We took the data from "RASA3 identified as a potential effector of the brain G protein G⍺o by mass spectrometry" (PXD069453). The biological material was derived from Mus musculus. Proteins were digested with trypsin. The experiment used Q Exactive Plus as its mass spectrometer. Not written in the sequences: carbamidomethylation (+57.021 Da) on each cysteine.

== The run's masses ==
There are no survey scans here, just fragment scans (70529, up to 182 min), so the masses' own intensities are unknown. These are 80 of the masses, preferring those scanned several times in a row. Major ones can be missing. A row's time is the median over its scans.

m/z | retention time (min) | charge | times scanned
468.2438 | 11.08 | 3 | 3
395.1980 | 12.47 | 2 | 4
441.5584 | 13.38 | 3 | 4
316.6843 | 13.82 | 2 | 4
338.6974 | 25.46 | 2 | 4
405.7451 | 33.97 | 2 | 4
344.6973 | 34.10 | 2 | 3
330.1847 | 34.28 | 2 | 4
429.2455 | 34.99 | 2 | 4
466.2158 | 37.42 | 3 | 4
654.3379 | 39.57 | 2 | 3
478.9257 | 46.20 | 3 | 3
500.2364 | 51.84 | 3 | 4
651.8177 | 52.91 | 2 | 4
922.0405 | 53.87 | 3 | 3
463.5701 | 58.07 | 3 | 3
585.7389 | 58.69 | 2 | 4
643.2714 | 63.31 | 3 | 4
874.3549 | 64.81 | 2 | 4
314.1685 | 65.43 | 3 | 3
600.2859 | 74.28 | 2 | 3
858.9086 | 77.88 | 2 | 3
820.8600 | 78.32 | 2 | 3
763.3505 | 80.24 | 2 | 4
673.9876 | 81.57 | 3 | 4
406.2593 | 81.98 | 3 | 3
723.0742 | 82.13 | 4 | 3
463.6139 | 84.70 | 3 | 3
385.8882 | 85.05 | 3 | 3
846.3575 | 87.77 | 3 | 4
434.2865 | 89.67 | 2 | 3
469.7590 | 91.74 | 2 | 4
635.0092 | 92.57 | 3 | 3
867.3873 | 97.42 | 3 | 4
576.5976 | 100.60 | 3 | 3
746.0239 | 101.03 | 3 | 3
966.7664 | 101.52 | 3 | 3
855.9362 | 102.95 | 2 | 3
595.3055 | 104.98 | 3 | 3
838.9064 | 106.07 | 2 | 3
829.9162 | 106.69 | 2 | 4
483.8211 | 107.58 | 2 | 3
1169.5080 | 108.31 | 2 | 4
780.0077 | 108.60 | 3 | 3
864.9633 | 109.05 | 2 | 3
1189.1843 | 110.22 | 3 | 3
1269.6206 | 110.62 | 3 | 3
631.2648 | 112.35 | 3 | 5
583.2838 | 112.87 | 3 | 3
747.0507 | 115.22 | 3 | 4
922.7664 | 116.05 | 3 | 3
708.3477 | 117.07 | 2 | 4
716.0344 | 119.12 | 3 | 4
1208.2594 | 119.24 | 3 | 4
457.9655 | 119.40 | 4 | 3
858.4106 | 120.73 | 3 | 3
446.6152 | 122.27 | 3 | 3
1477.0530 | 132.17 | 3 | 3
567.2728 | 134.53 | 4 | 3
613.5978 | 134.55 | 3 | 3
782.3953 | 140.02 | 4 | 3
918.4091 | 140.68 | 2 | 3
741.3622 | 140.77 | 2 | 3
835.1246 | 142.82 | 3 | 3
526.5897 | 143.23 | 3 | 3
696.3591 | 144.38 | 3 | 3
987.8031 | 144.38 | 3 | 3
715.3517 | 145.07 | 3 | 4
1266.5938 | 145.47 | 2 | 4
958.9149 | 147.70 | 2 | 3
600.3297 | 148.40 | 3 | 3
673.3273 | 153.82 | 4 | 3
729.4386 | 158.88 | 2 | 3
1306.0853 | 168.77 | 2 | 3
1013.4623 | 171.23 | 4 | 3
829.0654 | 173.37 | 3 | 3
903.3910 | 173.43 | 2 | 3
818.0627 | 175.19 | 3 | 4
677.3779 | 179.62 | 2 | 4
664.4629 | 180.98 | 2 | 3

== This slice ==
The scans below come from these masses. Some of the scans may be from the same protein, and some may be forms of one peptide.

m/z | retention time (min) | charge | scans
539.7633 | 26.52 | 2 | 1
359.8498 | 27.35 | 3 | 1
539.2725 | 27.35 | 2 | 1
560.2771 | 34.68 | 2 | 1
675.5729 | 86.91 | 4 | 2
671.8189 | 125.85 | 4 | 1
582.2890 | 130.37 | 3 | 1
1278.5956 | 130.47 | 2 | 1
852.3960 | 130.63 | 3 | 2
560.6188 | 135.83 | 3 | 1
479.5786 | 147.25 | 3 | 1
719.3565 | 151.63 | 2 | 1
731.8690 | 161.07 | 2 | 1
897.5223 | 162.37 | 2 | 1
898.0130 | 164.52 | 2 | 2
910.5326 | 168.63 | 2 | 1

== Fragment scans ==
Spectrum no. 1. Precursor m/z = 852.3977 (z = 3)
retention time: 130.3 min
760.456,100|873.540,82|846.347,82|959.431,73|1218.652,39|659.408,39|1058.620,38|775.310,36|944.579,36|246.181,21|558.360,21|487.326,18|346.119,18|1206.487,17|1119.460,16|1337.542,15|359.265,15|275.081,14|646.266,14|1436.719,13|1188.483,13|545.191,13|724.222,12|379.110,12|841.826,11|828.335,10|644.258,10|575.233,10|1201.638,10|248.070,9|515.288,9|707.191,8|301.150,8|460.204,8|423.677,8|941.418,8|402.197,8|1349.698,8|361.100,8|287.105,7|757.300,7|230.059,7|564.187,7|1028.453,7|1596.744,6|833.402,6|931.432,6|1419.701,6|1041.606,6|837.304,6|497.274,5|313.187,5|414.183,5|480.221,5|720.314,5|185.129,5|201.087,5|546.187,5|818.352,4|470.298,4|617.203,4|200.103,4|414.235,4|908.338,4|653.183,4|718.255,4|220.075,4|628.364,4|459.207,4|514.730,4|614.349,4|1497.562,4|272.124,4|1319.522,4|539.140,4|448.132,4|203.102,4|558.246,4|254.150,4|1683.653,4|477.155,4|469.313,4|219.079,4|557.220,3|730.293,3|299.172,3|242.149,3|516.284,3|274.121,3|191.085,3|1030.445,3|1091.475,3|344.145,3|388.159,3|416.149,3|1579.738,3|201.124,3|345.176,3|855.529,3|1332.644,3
Annotation: 246.181 y2 +VK, 359.265 y3 +I, 487.326 y4 +Q, 558.360 y5 +A, 659.408 y6 +T, 760.456 y7 +T, 873.540 y8 +L, 944.579 y9 +A, 1058.620 y10 +N, 1218.652 y11 +C, 1349.698 y12 +M, 1436.719 y13 +S, 1596.744 y14 +C, 345.176 b3 +KTD, 460.204 b4 +D, 575.233 b5 +D, 646.266 b6 +A, 775.310 b7 +E, 388.159 b7(2+), 846.347 b8 +A, 423.677 b8(2+), 959.431 b9 +I, 480.221 b9(2+), 1119.460 b10 +C, 1206.487 b11 +S, 1337.542 b12 +M, 1497.562 b13 +C, 841.826 b15(2+) +NA, 469.313 y4-H2O, 470.298 y4-NH3, 855.529 y8-H2O, 1419.701 y13-NH3, 1579.738 y14-NH3, 557.220 b5-H2O, 757.300 b7-H2O, 828.335 b8-H2O, 941.418 b9-H2O, 1188.483 b11-H2O, 1319.522 b12-H2O, 818.352 a8, 931.432 a9, 185.129 internal-AI, 191.085 internal-SM-CO, 200.103 internal-AQ, 201.087 internal-AE, 203.102 internal-TT, 219.079 internal-SM, 220.075 internal-CS-CO, 230.059 internal-CS-H2O, 242.149 internal-QI, 248.070 internal-CS, 272.124 internal-AEA, 274.121 internal-IC, 275.081 internal-CN, 299.172 internal-NAL, 301.150 internal-TAQ, 313.187 internal-AQI, 346.119 internal-CNA, 361.100 internal-CSM-H2O, 379.110 internal-CSM, 402.197 internal-TTAQ, 414.235 internal-TAQI, 477.155 internal-MCNA, 539.140 internal-CSMC
Best candidate: KTDDDAEAICSMCNALTTAQIVK
Confidence in the match: 99%

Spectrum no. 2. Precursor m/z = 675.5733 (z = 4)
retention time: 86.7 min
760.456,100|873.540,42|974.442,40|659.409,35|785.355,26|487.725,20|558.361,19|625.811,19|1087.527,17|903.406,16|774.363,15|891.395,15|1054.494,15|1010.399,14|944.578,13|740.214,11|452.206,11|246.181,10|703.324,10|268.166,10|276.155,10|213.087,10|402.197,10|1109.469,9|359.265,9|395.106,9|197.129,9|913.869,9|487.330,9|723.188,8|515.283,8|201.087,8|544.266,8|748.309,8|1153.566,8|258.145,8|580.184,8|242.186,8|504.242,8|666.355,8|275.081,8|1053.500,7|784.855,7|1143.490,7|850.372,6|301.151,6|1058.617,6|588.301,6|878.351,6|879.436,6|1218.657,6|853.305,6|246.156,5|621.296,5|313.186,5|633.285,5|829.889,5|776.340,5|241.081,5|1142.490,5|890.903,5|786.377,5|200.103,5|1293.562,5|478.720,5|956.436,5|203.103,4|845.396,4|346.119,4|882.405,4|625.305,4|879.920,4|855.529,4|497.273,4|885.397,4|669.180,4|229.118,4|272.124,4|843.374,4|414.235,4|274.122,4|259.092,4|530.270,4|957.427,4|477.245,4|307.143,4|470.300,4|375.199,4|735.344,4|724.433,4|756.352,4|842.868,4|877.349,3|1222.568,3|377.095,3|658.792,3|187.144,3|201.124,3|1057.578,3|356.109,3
Relative to scan 1, this peptide measures about 144.09 Da heavier. Recurring here: scan 1's y3, y5, y6, y7, y8, y9, y10 and y11. Shifted by that mass, divided by the ion's charge: that scan's b15(2+) to 913.869 (b16(2+) here).
Annotation: 246.181 y2 +VK, 359.265 y3 +I, 558.361 y5 +AQ, 659.409 y6 +T, 760.456 y7 +T, 873.540 y8 +L, 944.578 y9 +A, 1058.617 y10 +N, 1218.657 y11 +C, 588.301 b5, 703.324 b6 +D, 774.363 b7 +A, 903.406 b8 +E, 452.206 b8(2+), 974.442 b9 +A, 487.725 b9(2+), 1087.527 b10 +I, 544.266 b10(2+), 878.351 b15(2+), 913.869 b16(2+) +A, 470.300 y4-NH3, 855.529 y8-H2O, 756.352 b7-H2O, 885.397 b8-H2O, 956.436 b9-H2O, 478.720 b9-H2O(2+), 658.792 b12-H2O(2+), 200.103 internal-AQ, 201.087 internal-AE, 203.103 internal-TT, 272.124 internal-AEA, 274.122 internal-IC, 275.081 internal-CN, 301.151 internal-TAQ, 313.186 internal-AQI, 346.119 internal-CNA, 377.095 internal-CSM[Oxidation]-H2O, 395.106 internal-CSM[Oxidation], 402.197 internal-TTAQ, 414.235 internal-TAQI
Best candidate: KKTDDDAEAICSM[Oxidation]CNALTTAQIVK
Confidence in the match: 99%

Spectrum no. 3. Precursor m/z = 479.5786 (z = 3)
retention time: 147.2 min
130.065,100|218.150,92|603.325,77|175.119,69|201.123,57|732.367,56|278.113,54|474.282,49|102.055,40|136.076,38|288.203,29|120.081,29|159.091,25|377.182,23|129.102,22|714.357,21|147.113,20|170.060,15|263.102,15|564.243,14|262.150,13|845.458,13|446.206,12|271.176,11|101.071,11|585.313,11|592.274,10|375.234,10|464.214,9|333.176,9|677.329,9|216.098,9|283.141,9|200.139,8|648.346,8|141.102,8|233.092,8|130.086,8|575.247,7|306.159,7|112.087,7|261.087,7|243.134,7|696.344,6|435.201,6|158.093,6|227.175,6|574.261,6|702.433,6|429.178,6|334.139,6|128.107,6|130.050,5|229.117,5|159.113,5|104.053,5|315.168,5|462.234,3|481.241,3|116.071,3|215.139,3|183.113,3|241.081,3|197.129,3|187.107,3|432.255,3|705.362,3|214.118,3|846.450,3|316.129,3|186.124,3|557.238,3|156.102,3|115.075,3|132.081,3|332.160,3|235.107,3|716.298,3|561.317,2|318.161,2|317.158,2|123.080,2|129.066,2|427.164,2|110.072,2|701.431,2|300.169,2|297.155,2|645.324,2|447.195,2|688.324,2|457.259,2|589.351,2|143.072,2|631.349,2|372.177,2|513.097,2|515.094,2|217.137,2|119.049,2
Annotation: 175.119 y1 +R, 288.203 y2 +L, 474.282 y3 +W, 603.325 y4 +E, 732.367 y5 +E, 845.458 y6 +L, 278.113 b2 +YN, 377.182 b3 +V, 464.214 b4 +S, 592.274 b5 +Q, 705.362 b6 +L, 158.093 y1-NH3, 271.176 y2-NH3, 457.259 y3-NH3, 585.313 y4-H2O, 714.357 y5-H2O, 261.087 b2-NH3, 446.206 b4-H2O, 574.261 b5-H2O, 575.247 b5-NH3, 688.324 b6-NH3, 159.113 internal-VS-CO, 186.124 internal-NV-CO, 187.107 internal-VS, 214.118 internal-NV, 215.139 internal-LE-CO, 216.098 internal-SQ, 243.134 internal-LE, 297.155 internal-VSQ-H2O, 300.169 internal-WL, 315.168 internal-VSQ, 316.129 internal-EW, 372.177 internal-LEE, 101.071 immonium Q, 102.055 immonium E, 112.087 immonium R-NH3, 136.076 immonium Y, 159.091 immonium W
Best candidate: YNVSQLEEWLR
Confidence in the match: 99%

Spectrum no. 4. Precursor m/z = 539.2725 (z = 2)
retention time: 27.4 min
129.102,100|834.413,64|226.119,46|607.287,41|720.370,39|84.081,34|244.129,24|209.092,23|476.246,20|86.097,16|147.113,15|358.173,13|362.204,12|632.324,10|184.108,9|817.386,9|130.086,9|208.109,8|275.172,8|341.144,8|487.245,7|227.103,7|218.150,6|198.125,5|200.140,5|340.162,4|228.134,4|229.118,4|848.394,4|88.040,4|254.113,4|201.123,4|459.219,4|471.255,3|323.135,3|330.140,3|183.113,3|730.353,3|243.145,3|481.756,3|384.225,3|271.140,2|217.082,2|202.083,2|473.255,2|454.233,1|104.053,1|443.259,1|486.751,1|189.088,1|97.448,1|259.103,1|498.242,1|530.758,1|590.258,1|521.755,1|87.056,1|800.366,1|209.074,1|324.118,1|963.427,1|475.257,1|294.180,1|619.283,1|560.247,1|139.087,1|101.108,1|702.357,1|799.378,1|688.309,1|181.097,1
Annotation: 147.113 y1 +K, 218.150 y2 +A, 275.172 y3 +G, 362.204 y4 +S, 476.246 y5 +N, 607.287 y6 +M, 720.370 y7 +L, 834.413 y8 +N, 481.756 y9(2+) +K, 244.129 b2 +DK, 358.173 b3 +N, 471.255 b4 +L, 129.102 y1-H2O, 130.086 y1-NH3, 200.140 y2-H2O, 201.123 y2-NH3, 459.219 y5-NH3, 590.258 y6-NH3, 702.357 y7-H2O, 817.386 y8-NH3, 226.119 b2-H2O, 227.103 b2-NH3, 340.162 b3-H2O, 341.144 b3-NH3, 454.233 b4-NH3, 88.040 a1, 443.259 a4, 530.758 precursor-NH3(2+), 202.083 internal-NS, 228.134 internal-NL, 243.145 internal-KN, 259.103 internal-NSG, 330.140 internal-NSGA, 84.081 immonium K-NH3, 86.097 immonium L/I, 87.056 immonium N, 101.108 immonium K, 104.053 immonium M
Best candidate: DKNLMNSGAK
Confidence in the match: 99%

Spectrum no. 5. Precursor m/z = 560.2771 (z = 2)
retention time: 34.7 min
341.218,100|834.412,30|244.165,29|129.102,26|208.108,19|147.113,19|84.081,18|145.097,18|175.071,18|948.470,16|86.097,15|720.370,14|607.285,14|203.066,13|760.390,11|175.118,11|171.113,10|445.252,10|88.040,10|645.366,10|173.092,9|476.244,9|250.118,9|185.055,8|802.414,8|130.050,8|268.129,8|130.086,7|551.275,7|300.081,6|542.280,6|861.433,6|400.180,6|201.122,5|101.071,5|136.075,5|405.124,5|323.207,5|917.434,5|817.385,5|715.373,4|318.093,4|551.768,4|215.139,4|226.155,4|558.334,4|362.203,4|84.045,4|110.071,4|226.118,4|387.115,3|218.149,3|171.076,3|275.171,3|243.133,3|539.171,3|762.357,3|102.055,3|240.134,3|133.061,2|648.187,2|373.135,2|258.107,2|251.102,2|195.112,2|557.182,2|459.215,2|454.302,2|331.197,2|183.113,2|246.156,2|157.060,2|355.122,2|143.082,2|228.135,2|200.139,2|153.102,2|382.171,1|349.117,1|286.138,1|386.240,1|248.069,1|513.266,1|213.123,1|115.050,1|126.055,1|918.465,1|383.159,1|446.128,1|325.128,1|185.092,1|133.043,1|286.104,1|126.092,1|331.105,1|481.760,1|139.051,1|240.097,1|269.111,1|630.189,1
Against scan 4, the neutral mass is about 42.01 Da heavier. The peaks in common include scan 4's y2, y3, y4, y5, y6, y7, y8 and y9(2+). Moved by the same mass: that scan's b2 to 286.138, b3 to 400.180, b4 to 513.266.
Annotation: 147.113 y1 +K, 218.149 y2 +A, 275.171 y3 +G, 362.203 y4 +S, 476.244 y5 +N, 607.285 y6 +M, 720.370 y7 +L, 834.412 y8 +N, 481.760 y9(2+) +K, 286.138 b2 +[Acetyl]-DK, 400.180 b3 +N, 513.266 b4 +L, 129.102 y1-H2O, 130.086 y1-NH3, 200.139 y2-H2O, 201.122 y2-NH3, 459.215 y5-NH3, 817.385 y8-NH3, 268.129 b2-H2O, 269.111 b2-NH3, 382.171 b3-H2O, 383.159 b3-NH3, 130.050 a1, 551.275 precursor-H2O(2+), 551.768 precursor-NH3(2+), 84.081 immonium K-NH3, 86.097 immonium L/I, 88.040 immonium D
Best candidate: [Acetyl]-DKNLMNSGAK
Confidence in the match: 90%

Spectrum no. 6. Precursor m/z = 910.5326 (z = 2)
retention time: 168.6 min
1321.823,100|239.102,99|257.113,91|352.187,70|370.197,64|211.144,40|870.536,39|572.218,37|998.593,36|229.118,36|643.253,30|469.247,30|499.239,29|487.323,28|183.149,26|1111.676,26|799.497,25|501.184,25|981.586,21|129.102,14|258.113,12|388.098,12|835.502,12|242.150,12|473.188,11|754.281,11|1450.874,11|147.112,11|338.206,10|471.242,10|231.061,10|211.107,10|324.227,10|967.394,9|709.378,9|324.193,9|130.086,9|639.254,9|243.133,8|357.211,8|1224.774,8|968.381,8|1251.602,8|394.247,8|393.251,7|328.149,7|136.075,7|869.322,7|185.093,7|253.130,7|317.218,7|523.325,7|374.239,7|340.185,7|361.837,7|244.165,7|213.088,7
Annotation: 147.112 y1 +K, 374.239 y3 +QV, 487.323 y4 +L, 799.497 y7 +AQL, 870.536 y8 +A, 998.593 y9 +Q, 1111.676 y10 +I, 1224.774 y11 +L, 1321.823 y12 +P, 1450.874 y13 +E, 257.113 b2 +[Delta:H(2)C(2)]-ET, 370.197 b3 +L, 499.239 b4 +E, 709.378 b6 +PL, 129.102 y1-H2O, 130.086 y1-NH3, 357.211 y3-NH3, 981.586 y9-NH3, 239.102 b2-H2O, 352.187 b3-H2O, 229.118 a2, 471.242 a4, 183.149 internal-PL-CO, 211.144 internal-PL, 242.150 internal-IQ, 243.133 internal-LE, 324.227 internal-PLI, 340.185 internal-LEP, 523.325 internal-PLIQA
Best candidate: [Delta:H(2)C(2)]-ETLEPLIQAAQLLQVK
Confidence in the match: 90%

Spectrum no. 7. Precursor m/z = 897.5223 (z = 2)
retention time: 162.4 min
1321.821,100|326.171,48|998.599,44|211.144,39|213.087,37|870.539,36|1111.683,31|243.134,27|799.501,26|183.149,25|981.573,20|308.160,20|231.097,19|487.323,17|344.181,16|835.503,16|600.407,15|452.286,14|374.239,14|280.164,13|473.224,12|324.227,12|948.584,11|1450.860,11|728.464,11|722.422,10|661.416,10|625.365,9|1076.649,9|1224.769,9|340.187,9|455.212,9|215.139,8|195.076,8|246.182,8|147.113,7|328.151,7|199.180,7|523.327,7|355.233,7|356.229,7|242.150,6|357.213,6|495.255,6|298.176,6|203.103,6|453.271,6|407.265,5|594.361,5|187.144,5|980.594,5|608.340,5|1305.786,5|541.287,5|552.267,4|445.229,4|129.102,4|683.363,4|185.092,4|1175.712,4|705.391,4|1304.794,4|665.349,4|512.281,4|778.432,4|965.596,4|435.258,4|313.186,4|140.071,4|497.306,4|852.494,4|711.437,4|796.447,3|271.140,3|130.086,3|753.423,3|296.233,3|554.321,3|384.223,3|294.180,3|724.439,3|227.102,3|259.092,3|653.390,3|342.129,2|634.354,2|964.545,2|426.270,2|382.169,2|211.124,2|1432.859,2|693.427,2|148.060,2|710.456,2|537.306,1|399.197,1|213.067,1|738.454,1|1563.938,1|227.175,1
Against scan 6, the neutral mass is about 26.02 Da lighter. Recurring here: scan 6's y4, y7, y8, y9, y10, y11, y12 and y13. Shifted by that mass: that scan's b2 to 231.097, b3 to 344.181, b4 to 473.224, b6 to 683.363.
Annotation: 147.113 y1 +K, 246.182 y2 +V, 374.239 y3 +Q, 487.323 y4 +L, 600.407 y5 +L, 728.464 y6 +Q, 799.501 y7 +A, 870.539 y8 +A, 998.599 y9 +Q, 1111.683 y10 +I, 1224.769 y11 +L, 1321.821 y12 +P, 661.416 y12(2+), 1450.860 y13 +E, 1563.938 y14 +L, 231.097 b2 +ET, 344.181 b3 +L, 473.224 b4 +E, 683.363 b6 +PL, 796.447 b7 +I, 129.102 y1-H2O, 130.086 y1-NH3, 356.229 y3-H2O, 357.213 y3-NH3, 711.437 y6-NH3, 981.573 y9-NH3, 1304.794 y12-NH3, 1432.859 y13-H2O, 213.087 b2-H2O, 326.171 b3-H2O, 455.212 b4-H2O, 552.267 b5-H2O, 665.349 b6-H2O, 778.432 b7-H2O, 203.103 a2, 445.229 a4, 183.149 internal-PL-CO, 187.144 internal-TL-CO, 199.180 internal-LI-CO, 211.144 internal-PL, 215.139 internal-TL, 227.102 internal-EP, 227.175 internal-LI, 242.150 internal-IQ, 243.134 internal-LE, 271.140 internal-QAA, 313.186 internal-IQA, 324.227 internal-PLI, 340.187 internal-LEP, 355.233 internal-LIQ, 384.223 internal-IQAA, 399.197 internal-QAAQ, 426.270 internal-LIQA, 452.286 internal-PLIQ, 453.271 internal-LEPL, 523.327 internal-PLIQA, 594.361 internal-PLIQAA, 1305.786 y12-NH3+i
Best candidate: ETLEPLIQAAQLLQVK
Confidence in the match: 99%

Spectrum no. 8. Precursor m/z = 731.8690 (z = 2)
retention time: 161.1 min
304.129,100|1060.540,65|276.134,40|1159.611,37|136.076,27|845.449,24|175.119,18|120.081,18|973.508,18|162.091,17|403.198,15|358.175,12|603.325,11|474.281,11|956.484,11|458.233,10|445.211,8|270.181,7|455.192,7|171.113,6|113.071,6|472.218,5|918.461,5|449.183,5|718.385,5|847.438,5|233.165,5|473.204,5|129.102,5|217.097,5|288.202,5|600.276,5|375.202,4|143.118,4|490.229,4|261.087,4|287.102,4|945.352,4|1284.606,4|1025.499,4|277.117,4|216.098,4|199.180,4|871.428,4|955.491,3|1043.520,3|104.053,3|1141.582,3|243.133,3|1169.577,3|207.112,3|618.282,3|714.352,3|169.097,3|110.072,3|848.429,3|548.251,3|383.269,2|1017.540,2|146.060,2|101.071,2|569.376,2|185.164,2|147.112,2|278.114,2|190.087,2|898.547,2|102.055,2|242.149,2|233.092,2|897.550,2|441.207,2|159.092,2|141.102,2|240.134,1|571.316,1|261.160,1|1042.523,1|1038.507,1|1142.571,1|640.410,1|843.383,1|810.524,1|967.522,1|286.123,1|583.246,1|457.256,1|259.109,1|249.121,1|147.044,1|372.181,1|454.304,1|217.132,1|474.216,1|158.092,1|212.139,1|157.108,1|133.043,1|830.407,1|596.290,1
Relative to scan 3, the neutral mass is about 26.01 Da heavier. Shared peaks include that scan's y1, y2, y3, y4 and y6. Shifted by that mass: scan 3's b2 to 304.129, b3 to 403.198, b4 to 490.229, b5 to 618.282.
Annotation: 175.119 y1 +R, 288.202 y2 +L, 474.281 y3 +W, 603.325 y4 +E, 845.449 y6 +LE, 973.508 y7 +Q, 1060.540 y8 +S, 1159.611 y9 +V, 190.087 b1 +[Delta:H(2)C(2)]-Y, 304.129 b2 +N, 403.198 b3 +V, 490.229 b4 +S, 618.282 b5 +Q, 157.108 y1-H2O, 158.092 y1-NH3, 457.256 y3-NH3, 358.175 y5-NH3(2+), 955.491 y7-H2O, 956.484 y7-NH3, 1042.523 y8-H2O, 1043.520 y8-NH3, 287.102 b2-NH3, 472.218 b4-H2O, 473.204 b4-NH3, 600.276 b5-H2O, 714.352 b6-NH3, 843.383 b7-NH3, 162.091 a1, 276.134 a2, 375.202 a3, 216.098 internal-SQ, 242.149 internal-QL, 243.133 internal-LE, 101.071 immonium Q, 102.055 immonium E, 136.076 immonium Y, 159.092 immonium W
Best candidate: [Delta:H(2)C(2)]-YNVSQLEEWLR
Confidence in the match: 80%
Runners-up: none of these, probability 20%

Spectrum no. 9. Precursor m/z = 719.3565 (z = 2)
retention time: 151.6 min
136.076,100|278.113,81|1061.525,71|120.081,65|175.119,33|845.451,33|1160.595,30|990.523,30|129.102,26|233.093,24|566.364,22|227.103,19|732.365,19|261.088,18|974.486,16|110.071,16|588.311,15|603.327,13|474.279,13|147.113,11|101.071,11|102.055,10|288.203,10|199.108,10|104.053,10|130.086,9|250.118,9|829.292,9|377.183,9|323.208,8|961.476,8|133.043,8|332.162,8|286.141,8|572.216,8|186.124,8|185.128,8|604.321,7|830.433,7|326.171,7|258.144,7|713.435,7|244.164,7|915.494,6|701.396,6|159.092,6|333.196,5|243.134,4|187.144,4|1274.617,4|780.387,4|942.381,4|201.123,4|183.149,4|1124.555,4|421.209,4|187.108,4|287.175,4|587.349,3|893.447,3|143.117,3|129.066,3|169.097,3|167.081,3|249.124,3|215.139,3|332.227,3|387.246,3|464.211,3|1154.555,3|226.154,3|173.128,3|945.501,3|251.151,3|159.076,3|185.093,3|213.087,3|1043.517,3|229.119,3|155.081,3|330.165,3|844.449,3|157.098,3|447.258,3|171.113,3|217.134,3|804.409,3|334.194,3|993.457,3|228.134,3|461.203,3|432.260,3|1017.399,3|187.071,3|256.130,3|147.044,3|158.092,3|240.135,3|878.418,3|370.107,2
Relative to scan 3, the neutral mass is about 0.98 Da heavier. The peaks in common include scan 3's b3, b4, y1, y2, y3, y4, y5 and y6.
Annotation: 175.119 y1 +R, 288.203 y2 +L, 474.279 y3 +W, 603.327 y4 +E, 732.365 y5 +E, 845.451 y6 +L, 974.486 y7 +Q[Deamidated], 1061.525 y8 +S, 1160.595 y9 +V, 1274.617 y10 +N, 278.113 b2 +YN, 377.183 b3 +V, 464.211 b4 +S, 158.092 y1-NH3, 1043.517 y8-H2O, 261.088 b2-NH3, 250.118 a2, 169.097 internal-VS-H2O, 187.108 internal-VS, 215.139 internal-Q[Deamidated]L-CO, 243.134 internal-Q[Deamidated]L, 330.165 internal-SQ[Deamidated]L, 102.055 immonium E, 136.076 immonium Y, 159.092 immonium W
Best candidate: YNVSQ[Deamidated]LEEWLR
Confidence in the match: 99%

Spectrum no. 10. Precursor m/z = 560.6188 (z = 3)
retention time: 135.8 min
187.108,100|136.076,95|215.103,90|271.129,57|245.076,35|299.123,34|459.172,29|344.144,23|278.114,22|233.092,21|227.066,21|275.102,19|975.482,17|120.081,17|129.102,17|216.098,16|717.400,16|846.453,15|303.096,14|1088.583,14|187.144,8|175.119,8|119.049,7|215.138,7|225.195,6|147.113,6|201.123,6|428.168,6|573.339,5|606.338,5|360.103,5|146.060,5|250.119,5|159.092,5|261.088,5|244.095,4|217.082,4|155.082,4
Against scan 3, the neutral mass is about 243.12 Da heavier. The peaks in common include scan 3's b2. Moved by the same mass: that scan's y3 to 717.400 (y5 here), y4 to 846.453 (y6 here), y5 to 975.482 (y7 here), y6 to 1088.583 (y8 here).
Annotation: 147.113 y1 +K, 717.400 y5, 846.453 y6 +E, 975.482 y7 +E, 1088.583 y8 +L, 278.114 b2 +YN, 129.102 y1-H2O, 261.088 b2-NH3, 250.119 a2, 136.076 immonium Y, 159.092 immonium W
Best candidate: YNVSQLEEWLRDK
Confidence in the match: 99%

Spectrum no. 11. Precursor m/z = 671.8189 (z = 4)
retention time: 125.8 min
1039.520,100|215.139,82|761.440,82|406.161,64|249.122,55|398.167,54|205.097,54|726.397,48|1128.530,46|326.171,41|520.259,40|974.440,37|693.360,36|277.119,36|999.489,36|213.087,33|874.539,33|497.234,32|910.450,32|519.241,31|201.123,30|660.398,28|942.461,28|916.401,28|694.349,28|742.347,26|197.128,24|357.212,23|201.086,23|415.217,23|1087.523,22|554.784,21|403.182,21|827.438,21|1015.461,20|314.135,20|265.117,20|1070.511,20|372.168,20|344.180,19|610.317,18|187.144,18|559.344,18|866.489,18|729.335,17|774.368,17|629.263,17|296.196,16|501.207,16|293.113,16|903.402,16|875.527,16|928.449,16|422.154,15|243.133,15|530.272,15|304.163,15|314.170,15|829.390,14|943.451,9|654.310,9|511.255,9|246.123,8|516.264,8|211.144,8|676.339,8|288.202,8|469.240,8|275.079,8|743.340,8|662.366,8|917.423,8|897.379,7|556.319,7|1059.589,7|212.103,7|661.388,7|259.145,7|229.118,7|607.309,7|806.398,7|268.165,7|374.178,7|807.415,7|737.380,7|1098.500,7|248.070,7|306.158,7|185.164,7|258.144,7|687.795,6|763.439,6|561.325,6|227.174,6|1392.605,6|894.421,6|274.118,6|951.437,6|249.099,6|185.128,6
Relative to scan 2, this peptide measures about 15.02 Da lighter. Shared peaks include that scan's b7, b8, b9 and b10.
Annotation: 559.344 y5, 660.398 y6 +T, 761.440 y7 +T, 874.539 y8 +L, 1059.589 y10 +NA, 610.317 y11(2+) +C, 774.368 b7, 903.402 b8 +E, 974.440 b9 +A, 1087.523 b10 +I, 1070.511 b10-NH3
Best candidate: KKTDDDAEAICSMCNALTTAQ[Deamidated]IVK
Confidence in the match: 80%
Runners-up: none of these, probability 20%

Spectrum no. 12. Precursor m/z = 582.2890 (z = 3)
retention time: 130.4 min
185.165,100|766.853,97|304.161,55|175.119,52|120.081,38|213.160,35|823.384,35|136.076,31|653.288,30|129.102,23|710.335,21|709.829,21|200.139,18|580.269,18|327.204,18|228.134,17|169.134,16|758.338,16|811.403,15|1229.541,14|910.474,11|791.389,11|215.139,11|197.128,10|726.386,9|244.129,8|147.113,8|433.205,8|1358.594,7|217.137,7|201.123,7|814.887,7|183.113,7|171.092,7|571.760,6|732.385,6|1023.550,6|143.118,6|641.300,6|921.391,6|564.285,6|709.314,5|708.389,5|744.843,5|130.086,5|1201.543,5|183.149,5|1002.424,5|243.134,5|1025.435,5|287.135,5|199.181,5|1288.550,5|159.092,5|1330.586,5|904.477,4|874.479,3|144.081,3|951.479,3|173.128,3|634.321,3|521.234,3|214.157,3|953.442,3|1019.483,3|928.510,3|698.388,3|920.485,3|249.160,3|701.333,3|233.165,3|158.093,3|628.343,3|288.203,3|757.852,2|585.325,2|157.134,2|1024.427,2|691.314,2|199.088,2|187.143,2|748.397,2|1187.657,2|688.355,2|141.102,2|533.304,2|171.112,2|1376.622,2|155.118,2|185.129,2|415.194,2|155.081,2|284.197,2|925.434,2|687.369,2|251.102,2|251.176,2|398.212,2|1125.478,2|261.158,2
Annotation: no assignments
Best candidate: unidentified

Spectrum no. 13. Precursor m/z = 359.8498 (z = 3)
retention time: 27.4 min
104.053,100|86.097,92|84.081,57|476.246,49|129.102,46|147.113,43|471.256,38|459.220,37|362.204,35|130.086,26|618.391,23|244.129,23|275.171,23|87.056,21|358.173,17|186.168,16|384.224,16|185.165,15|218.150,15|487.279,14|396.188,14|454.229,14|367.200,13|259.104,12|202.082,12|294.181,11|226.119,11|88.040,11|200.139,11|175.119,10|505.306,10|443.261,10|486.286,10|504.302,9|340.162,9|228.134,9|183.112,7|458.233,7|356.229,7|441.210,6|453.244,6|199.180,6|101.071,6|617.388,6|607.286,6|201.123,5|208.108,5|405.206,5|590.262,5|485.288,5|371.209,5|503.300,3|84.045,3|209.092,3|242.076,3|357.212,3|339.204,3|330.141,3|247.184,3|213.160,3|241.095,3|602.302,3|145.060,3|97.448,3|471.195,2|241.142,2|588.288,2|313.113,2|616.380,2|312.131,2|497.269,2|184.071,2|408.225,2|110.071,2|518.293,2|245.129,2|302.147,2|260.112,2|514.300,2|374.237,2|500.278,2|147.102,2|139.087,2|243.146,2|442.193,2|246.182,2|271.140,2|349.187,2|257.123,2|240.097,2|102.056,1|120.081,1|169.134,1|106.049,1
Same neutral mass as scan 4, in a different charge state and at about the same time. Recurring here: scan 4's b3, b4, y1, y2, y3, y4, y5 and y6.
Annotation: 147.113 y1 +K, 218.150 y2 +A, 275.171 y3 +G, 362.204 y4 +S, 476.246 y5 +N, 607.286 y6 +M, 244.129 b2 +DK, 358.173 b3 +N, 471.256 b4 +L, 602.302 b5 +M, 129.102 y1-H2O, 130.086 y1-NH3, 200.139 y2-H2O, 201.123 y2-NH3, 458.233 y5-H2O, 459.220 y5-NH3, 590.262 y6-NH3, 226.119 b2-H2O, 340.162 b3-H2O, 453.244 b4-H2O, 454.229 b4-NH3, 88.040 a1, 443.261 a4, 145.060 internal-SG, 184.071 internal-NS-H2O, 202.082 internal-NS, 228.134 internal-NL, 241.095 internal-NSG-H2O, 243.146 internal-KN, 259.104 internal-NSG, 330.141 internal-NSGA, 356.229 internal-KNL, 84.081 immonium K-NH3, 86.097 immonium L/I, 87.056 immonium N, 104.053 immonium M
Best candidate: DKNLMNSGAK
Confidence in the match: 99%

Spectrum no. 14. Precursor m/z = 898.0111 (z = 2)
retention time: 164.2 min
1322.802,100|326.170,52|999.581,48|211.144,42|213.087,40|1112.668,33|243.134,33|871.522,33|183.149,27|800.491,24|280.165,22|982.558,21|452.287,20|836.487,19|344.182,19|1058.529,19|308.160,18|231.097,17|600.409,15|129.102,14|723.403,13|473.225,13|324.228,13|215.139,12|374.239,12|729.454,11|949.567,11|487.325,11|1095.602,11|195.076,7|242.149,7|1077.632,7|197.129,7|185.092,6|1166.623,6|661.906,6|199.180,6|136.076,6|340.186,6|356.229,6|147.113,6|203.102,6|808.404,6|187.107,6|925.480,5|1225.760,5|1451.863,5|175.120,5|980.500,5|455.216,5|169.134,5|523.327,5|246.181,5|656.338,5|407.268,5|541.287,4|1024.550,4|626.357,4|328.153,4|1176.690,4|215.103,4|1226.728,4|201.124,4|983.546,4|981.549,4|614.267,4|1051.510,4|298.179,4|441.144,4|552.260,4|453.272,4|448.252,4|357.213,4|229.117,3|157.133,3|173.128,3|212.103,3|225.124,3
Against scan 7, this peptide measures about 0.98 Da heavier. Recurring here: scan 7's b2, b3, b4, y1, y2, y3, y4 and y5. Shifted by that mass: scan 7's y6 to 729.454, y7 to 800.491, y8 to 871.522, y9 to 999.581, y10 to 1112.668.
Annotation: 147.113 y1 +K, 246.181 y2 +V, 374.239 y3 +Q, 487.325 y4 +L, 600.409 y5 +L, 729.454 y6 +Q[Deamidated], 800.491 y7 +A, 871.522 y8 +A, 999.581 y9 +Q, 1112.668 y10 +I, 1225.760 y11 +L, 1322.802 y12 +P, 661.906 y12(2+), 1451.863 y13 +E, 231.097 b2 +ET, 344.182 b3 +L, 473.225 b4 +E, 129.102 y1-H2O, 356.229 y3-H2O, 357.213 y3-NH3, 982.558 y9-NH3, 213.087 b2-H2O, 326.170 b3-H2O, 455.216 b4-H2O, 552.260 b5-H2O, 203.102 a2, 183.149 internal-PL-CO, 197.129 internal-TL-H2O, 211.144 internal-PL, 215.139 internal-TL, 225.124 internal-LE-H2O, 242.149 internal-IQ, 243.134 internal-LE, 324.228 internal-PLI, 340.186 internal-LEP, 452.287 internal-PLIQ, 453.272 internal-LEPL, 523.327 internal-PLIQA
Best candidate: ETLEPLIQAAQ[Deamidated]LLQVK
Confidence in the match: 99%

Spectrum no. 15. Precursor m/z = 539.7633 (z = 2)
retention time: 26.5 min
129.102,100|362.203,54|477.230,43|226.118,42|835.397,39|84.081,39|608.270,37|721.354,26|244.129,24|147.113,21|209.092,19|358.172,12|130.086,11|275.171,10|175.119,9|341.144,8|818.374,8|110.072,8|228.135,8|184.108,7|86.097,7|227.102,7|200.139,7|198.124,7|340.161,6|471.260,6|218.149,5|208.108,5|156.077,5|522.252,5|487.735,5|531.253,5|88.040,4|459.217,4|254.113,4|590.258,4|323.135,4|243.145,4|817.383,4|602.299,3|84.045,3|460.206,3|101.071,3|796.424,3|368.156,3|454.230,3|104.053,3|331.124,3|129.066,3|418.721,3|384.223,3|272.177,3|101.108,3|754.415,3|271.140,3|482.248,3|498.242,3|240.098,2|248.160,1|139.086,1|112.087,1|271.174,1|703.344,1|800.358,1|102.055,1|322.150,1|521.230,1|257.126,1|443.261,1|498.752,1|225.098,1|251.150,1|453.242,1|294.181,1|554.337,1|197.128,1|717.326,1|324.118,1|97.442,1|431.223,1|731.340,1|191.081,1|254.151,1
Relative to scan 4, the neutral mass is about 0.98 Da heavier. Recurring here: scan 4's b2, b3, b4, y1, y2, y3 and y4. Moved by the same mass, divided by the ion's charge: scan 4's y5 to 477.230, y6 to 608.270, y7 to 721.354, y8 to 835.397, y9(2+) to 482.248.
Annotation: 147.113 y1 +K, 218.149 y2 +A, 275.171 y3 +G, 362.203 y4 +S, 477.230 y5 +N[Deamidated], 608.270 y6 +M, 721.354 y7 +L, 835.397 y8 +N, 482.248 y9(2+) +K, 244.129 b2 +DK, 358.172 b3 +N, 471.260 b4 +L, 602.299 b5 +M, 717.326 b6 +N[Deamidated], 129.102 y1-H2O, 130.086 y1-NH3, 200.139 y2-H2O, 459.217 y5-H2O, 460.206 y5-NH3, 590.258 y6-H2O, 703.344 y7-H2O, 817.383 y8-H2O, 818.374 y8-NH3, 226.118 b2-H2O, 227.102 b2-NH3, 340.161 b3-H2O, 341.144 b3-NH3, 453.242 b4-H2O, 454.230 b4-NH3, 88.040 a1, 443.261 a4, 531.253 precursor-NH3(2+), 101.071 internal-GA-CO, 129.066 internal-GA, 228.135 internal-NL, 243.145 internal-KN, 331.124 internal-N[Deamidated]SGA, 84.081 immonium K-NH3, 86.097 immonium L/I, 101.108 immonium K, 104.053 immonium M
Best candidate: DKNLMN[Deamidated]SGAK
Confidence in the match: 99%

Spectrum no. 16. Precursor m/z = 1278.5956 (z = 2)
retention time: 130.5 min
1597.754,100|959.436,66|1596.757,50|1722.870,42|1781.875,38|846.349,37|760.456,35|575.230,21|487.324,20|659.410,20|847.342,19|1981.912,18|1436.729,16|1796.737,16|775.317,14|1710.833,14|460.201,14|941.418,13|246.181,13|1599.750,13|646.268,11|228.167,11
Annotation: 246.181 y2 +VK, 487.324 y4 +QI, 659.410 y6 +TA, 760.456 y7 +T, 1436.729 y13, 1596.757 y14 +C, 460.201 b4, 575.230 b5 +D, 646.268 b6 +A, 775.317 b7 +E, 846.349 b8 +A, 959.436 b9 +I, 941.418 b9-H2O, 1597.754 y14+i
Best candidate: KTDDDAEAICSMCNALTTAQIVK isolated at M+1
Confidence in the match: 95%

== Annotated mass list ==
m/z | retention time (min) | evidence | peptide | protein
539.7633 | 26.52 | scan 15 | DKNLMN[Deamidated]SGAK | Myo5a
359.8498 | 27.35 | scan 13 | DKNLMNSGAK | Myo5a
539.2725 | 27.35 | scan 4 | DKNLMNSGAK | Myo5a
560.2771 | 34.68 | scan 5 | [Acetyl]-DKNLMNSGAK | Myo5a
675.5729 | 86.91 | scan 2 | KKTDDDAEAICSM[Oxidation]CNALTTAQIVK | Myo5a
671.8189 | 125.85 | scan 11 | KKTDDDAEAICSMCNALTTAQ[Deamidated]IVK (uncertain) | Myo5a, if the peptide is right
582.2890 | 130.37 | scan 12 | unknown | -
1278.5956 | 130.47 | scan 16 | KTDDDAEAICSMCNALTTAQIVK isolated at M+1 | Myo5a
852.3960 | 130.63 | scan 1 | KTDDDAEAICSMCNALTTAQIVK | Myo5a
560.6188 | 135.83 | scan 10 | YNVSQLEEWLRDK | Myo5a
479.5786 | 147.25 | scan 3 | YNVSQLEEWLR | Myo5a
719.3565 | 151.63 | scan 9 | YNVSQ[Deamidated]LEEWLR | Myo5a
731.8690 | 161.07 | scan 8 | [Delta:H(2)C(2)]-YNVSQLEEWLR (uncertain) | Myo5a, if the peptide is right
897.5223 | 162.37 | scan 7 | ETLEPLIQAAQLLQVK | Myo5a
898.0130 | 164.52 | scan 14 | ETLEPLIQAAQ[Deamidated]LLQVK | Myo5a
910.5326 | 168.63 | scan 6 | [Delta:H(2)C(2)]-ETLEPLIQAAQLLQVK | Myo5a

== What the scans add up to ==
- Scans 1, 2, 3, 4, 5, 6, 7, 9, 10, 13, 14, 15 and 16: 6 peptides of Unconventional myosin-Va (Myo5a, Q99104). These scans cover residues 1719-1779 of its 1853 residues. Scans 8 and 11 may belong here too.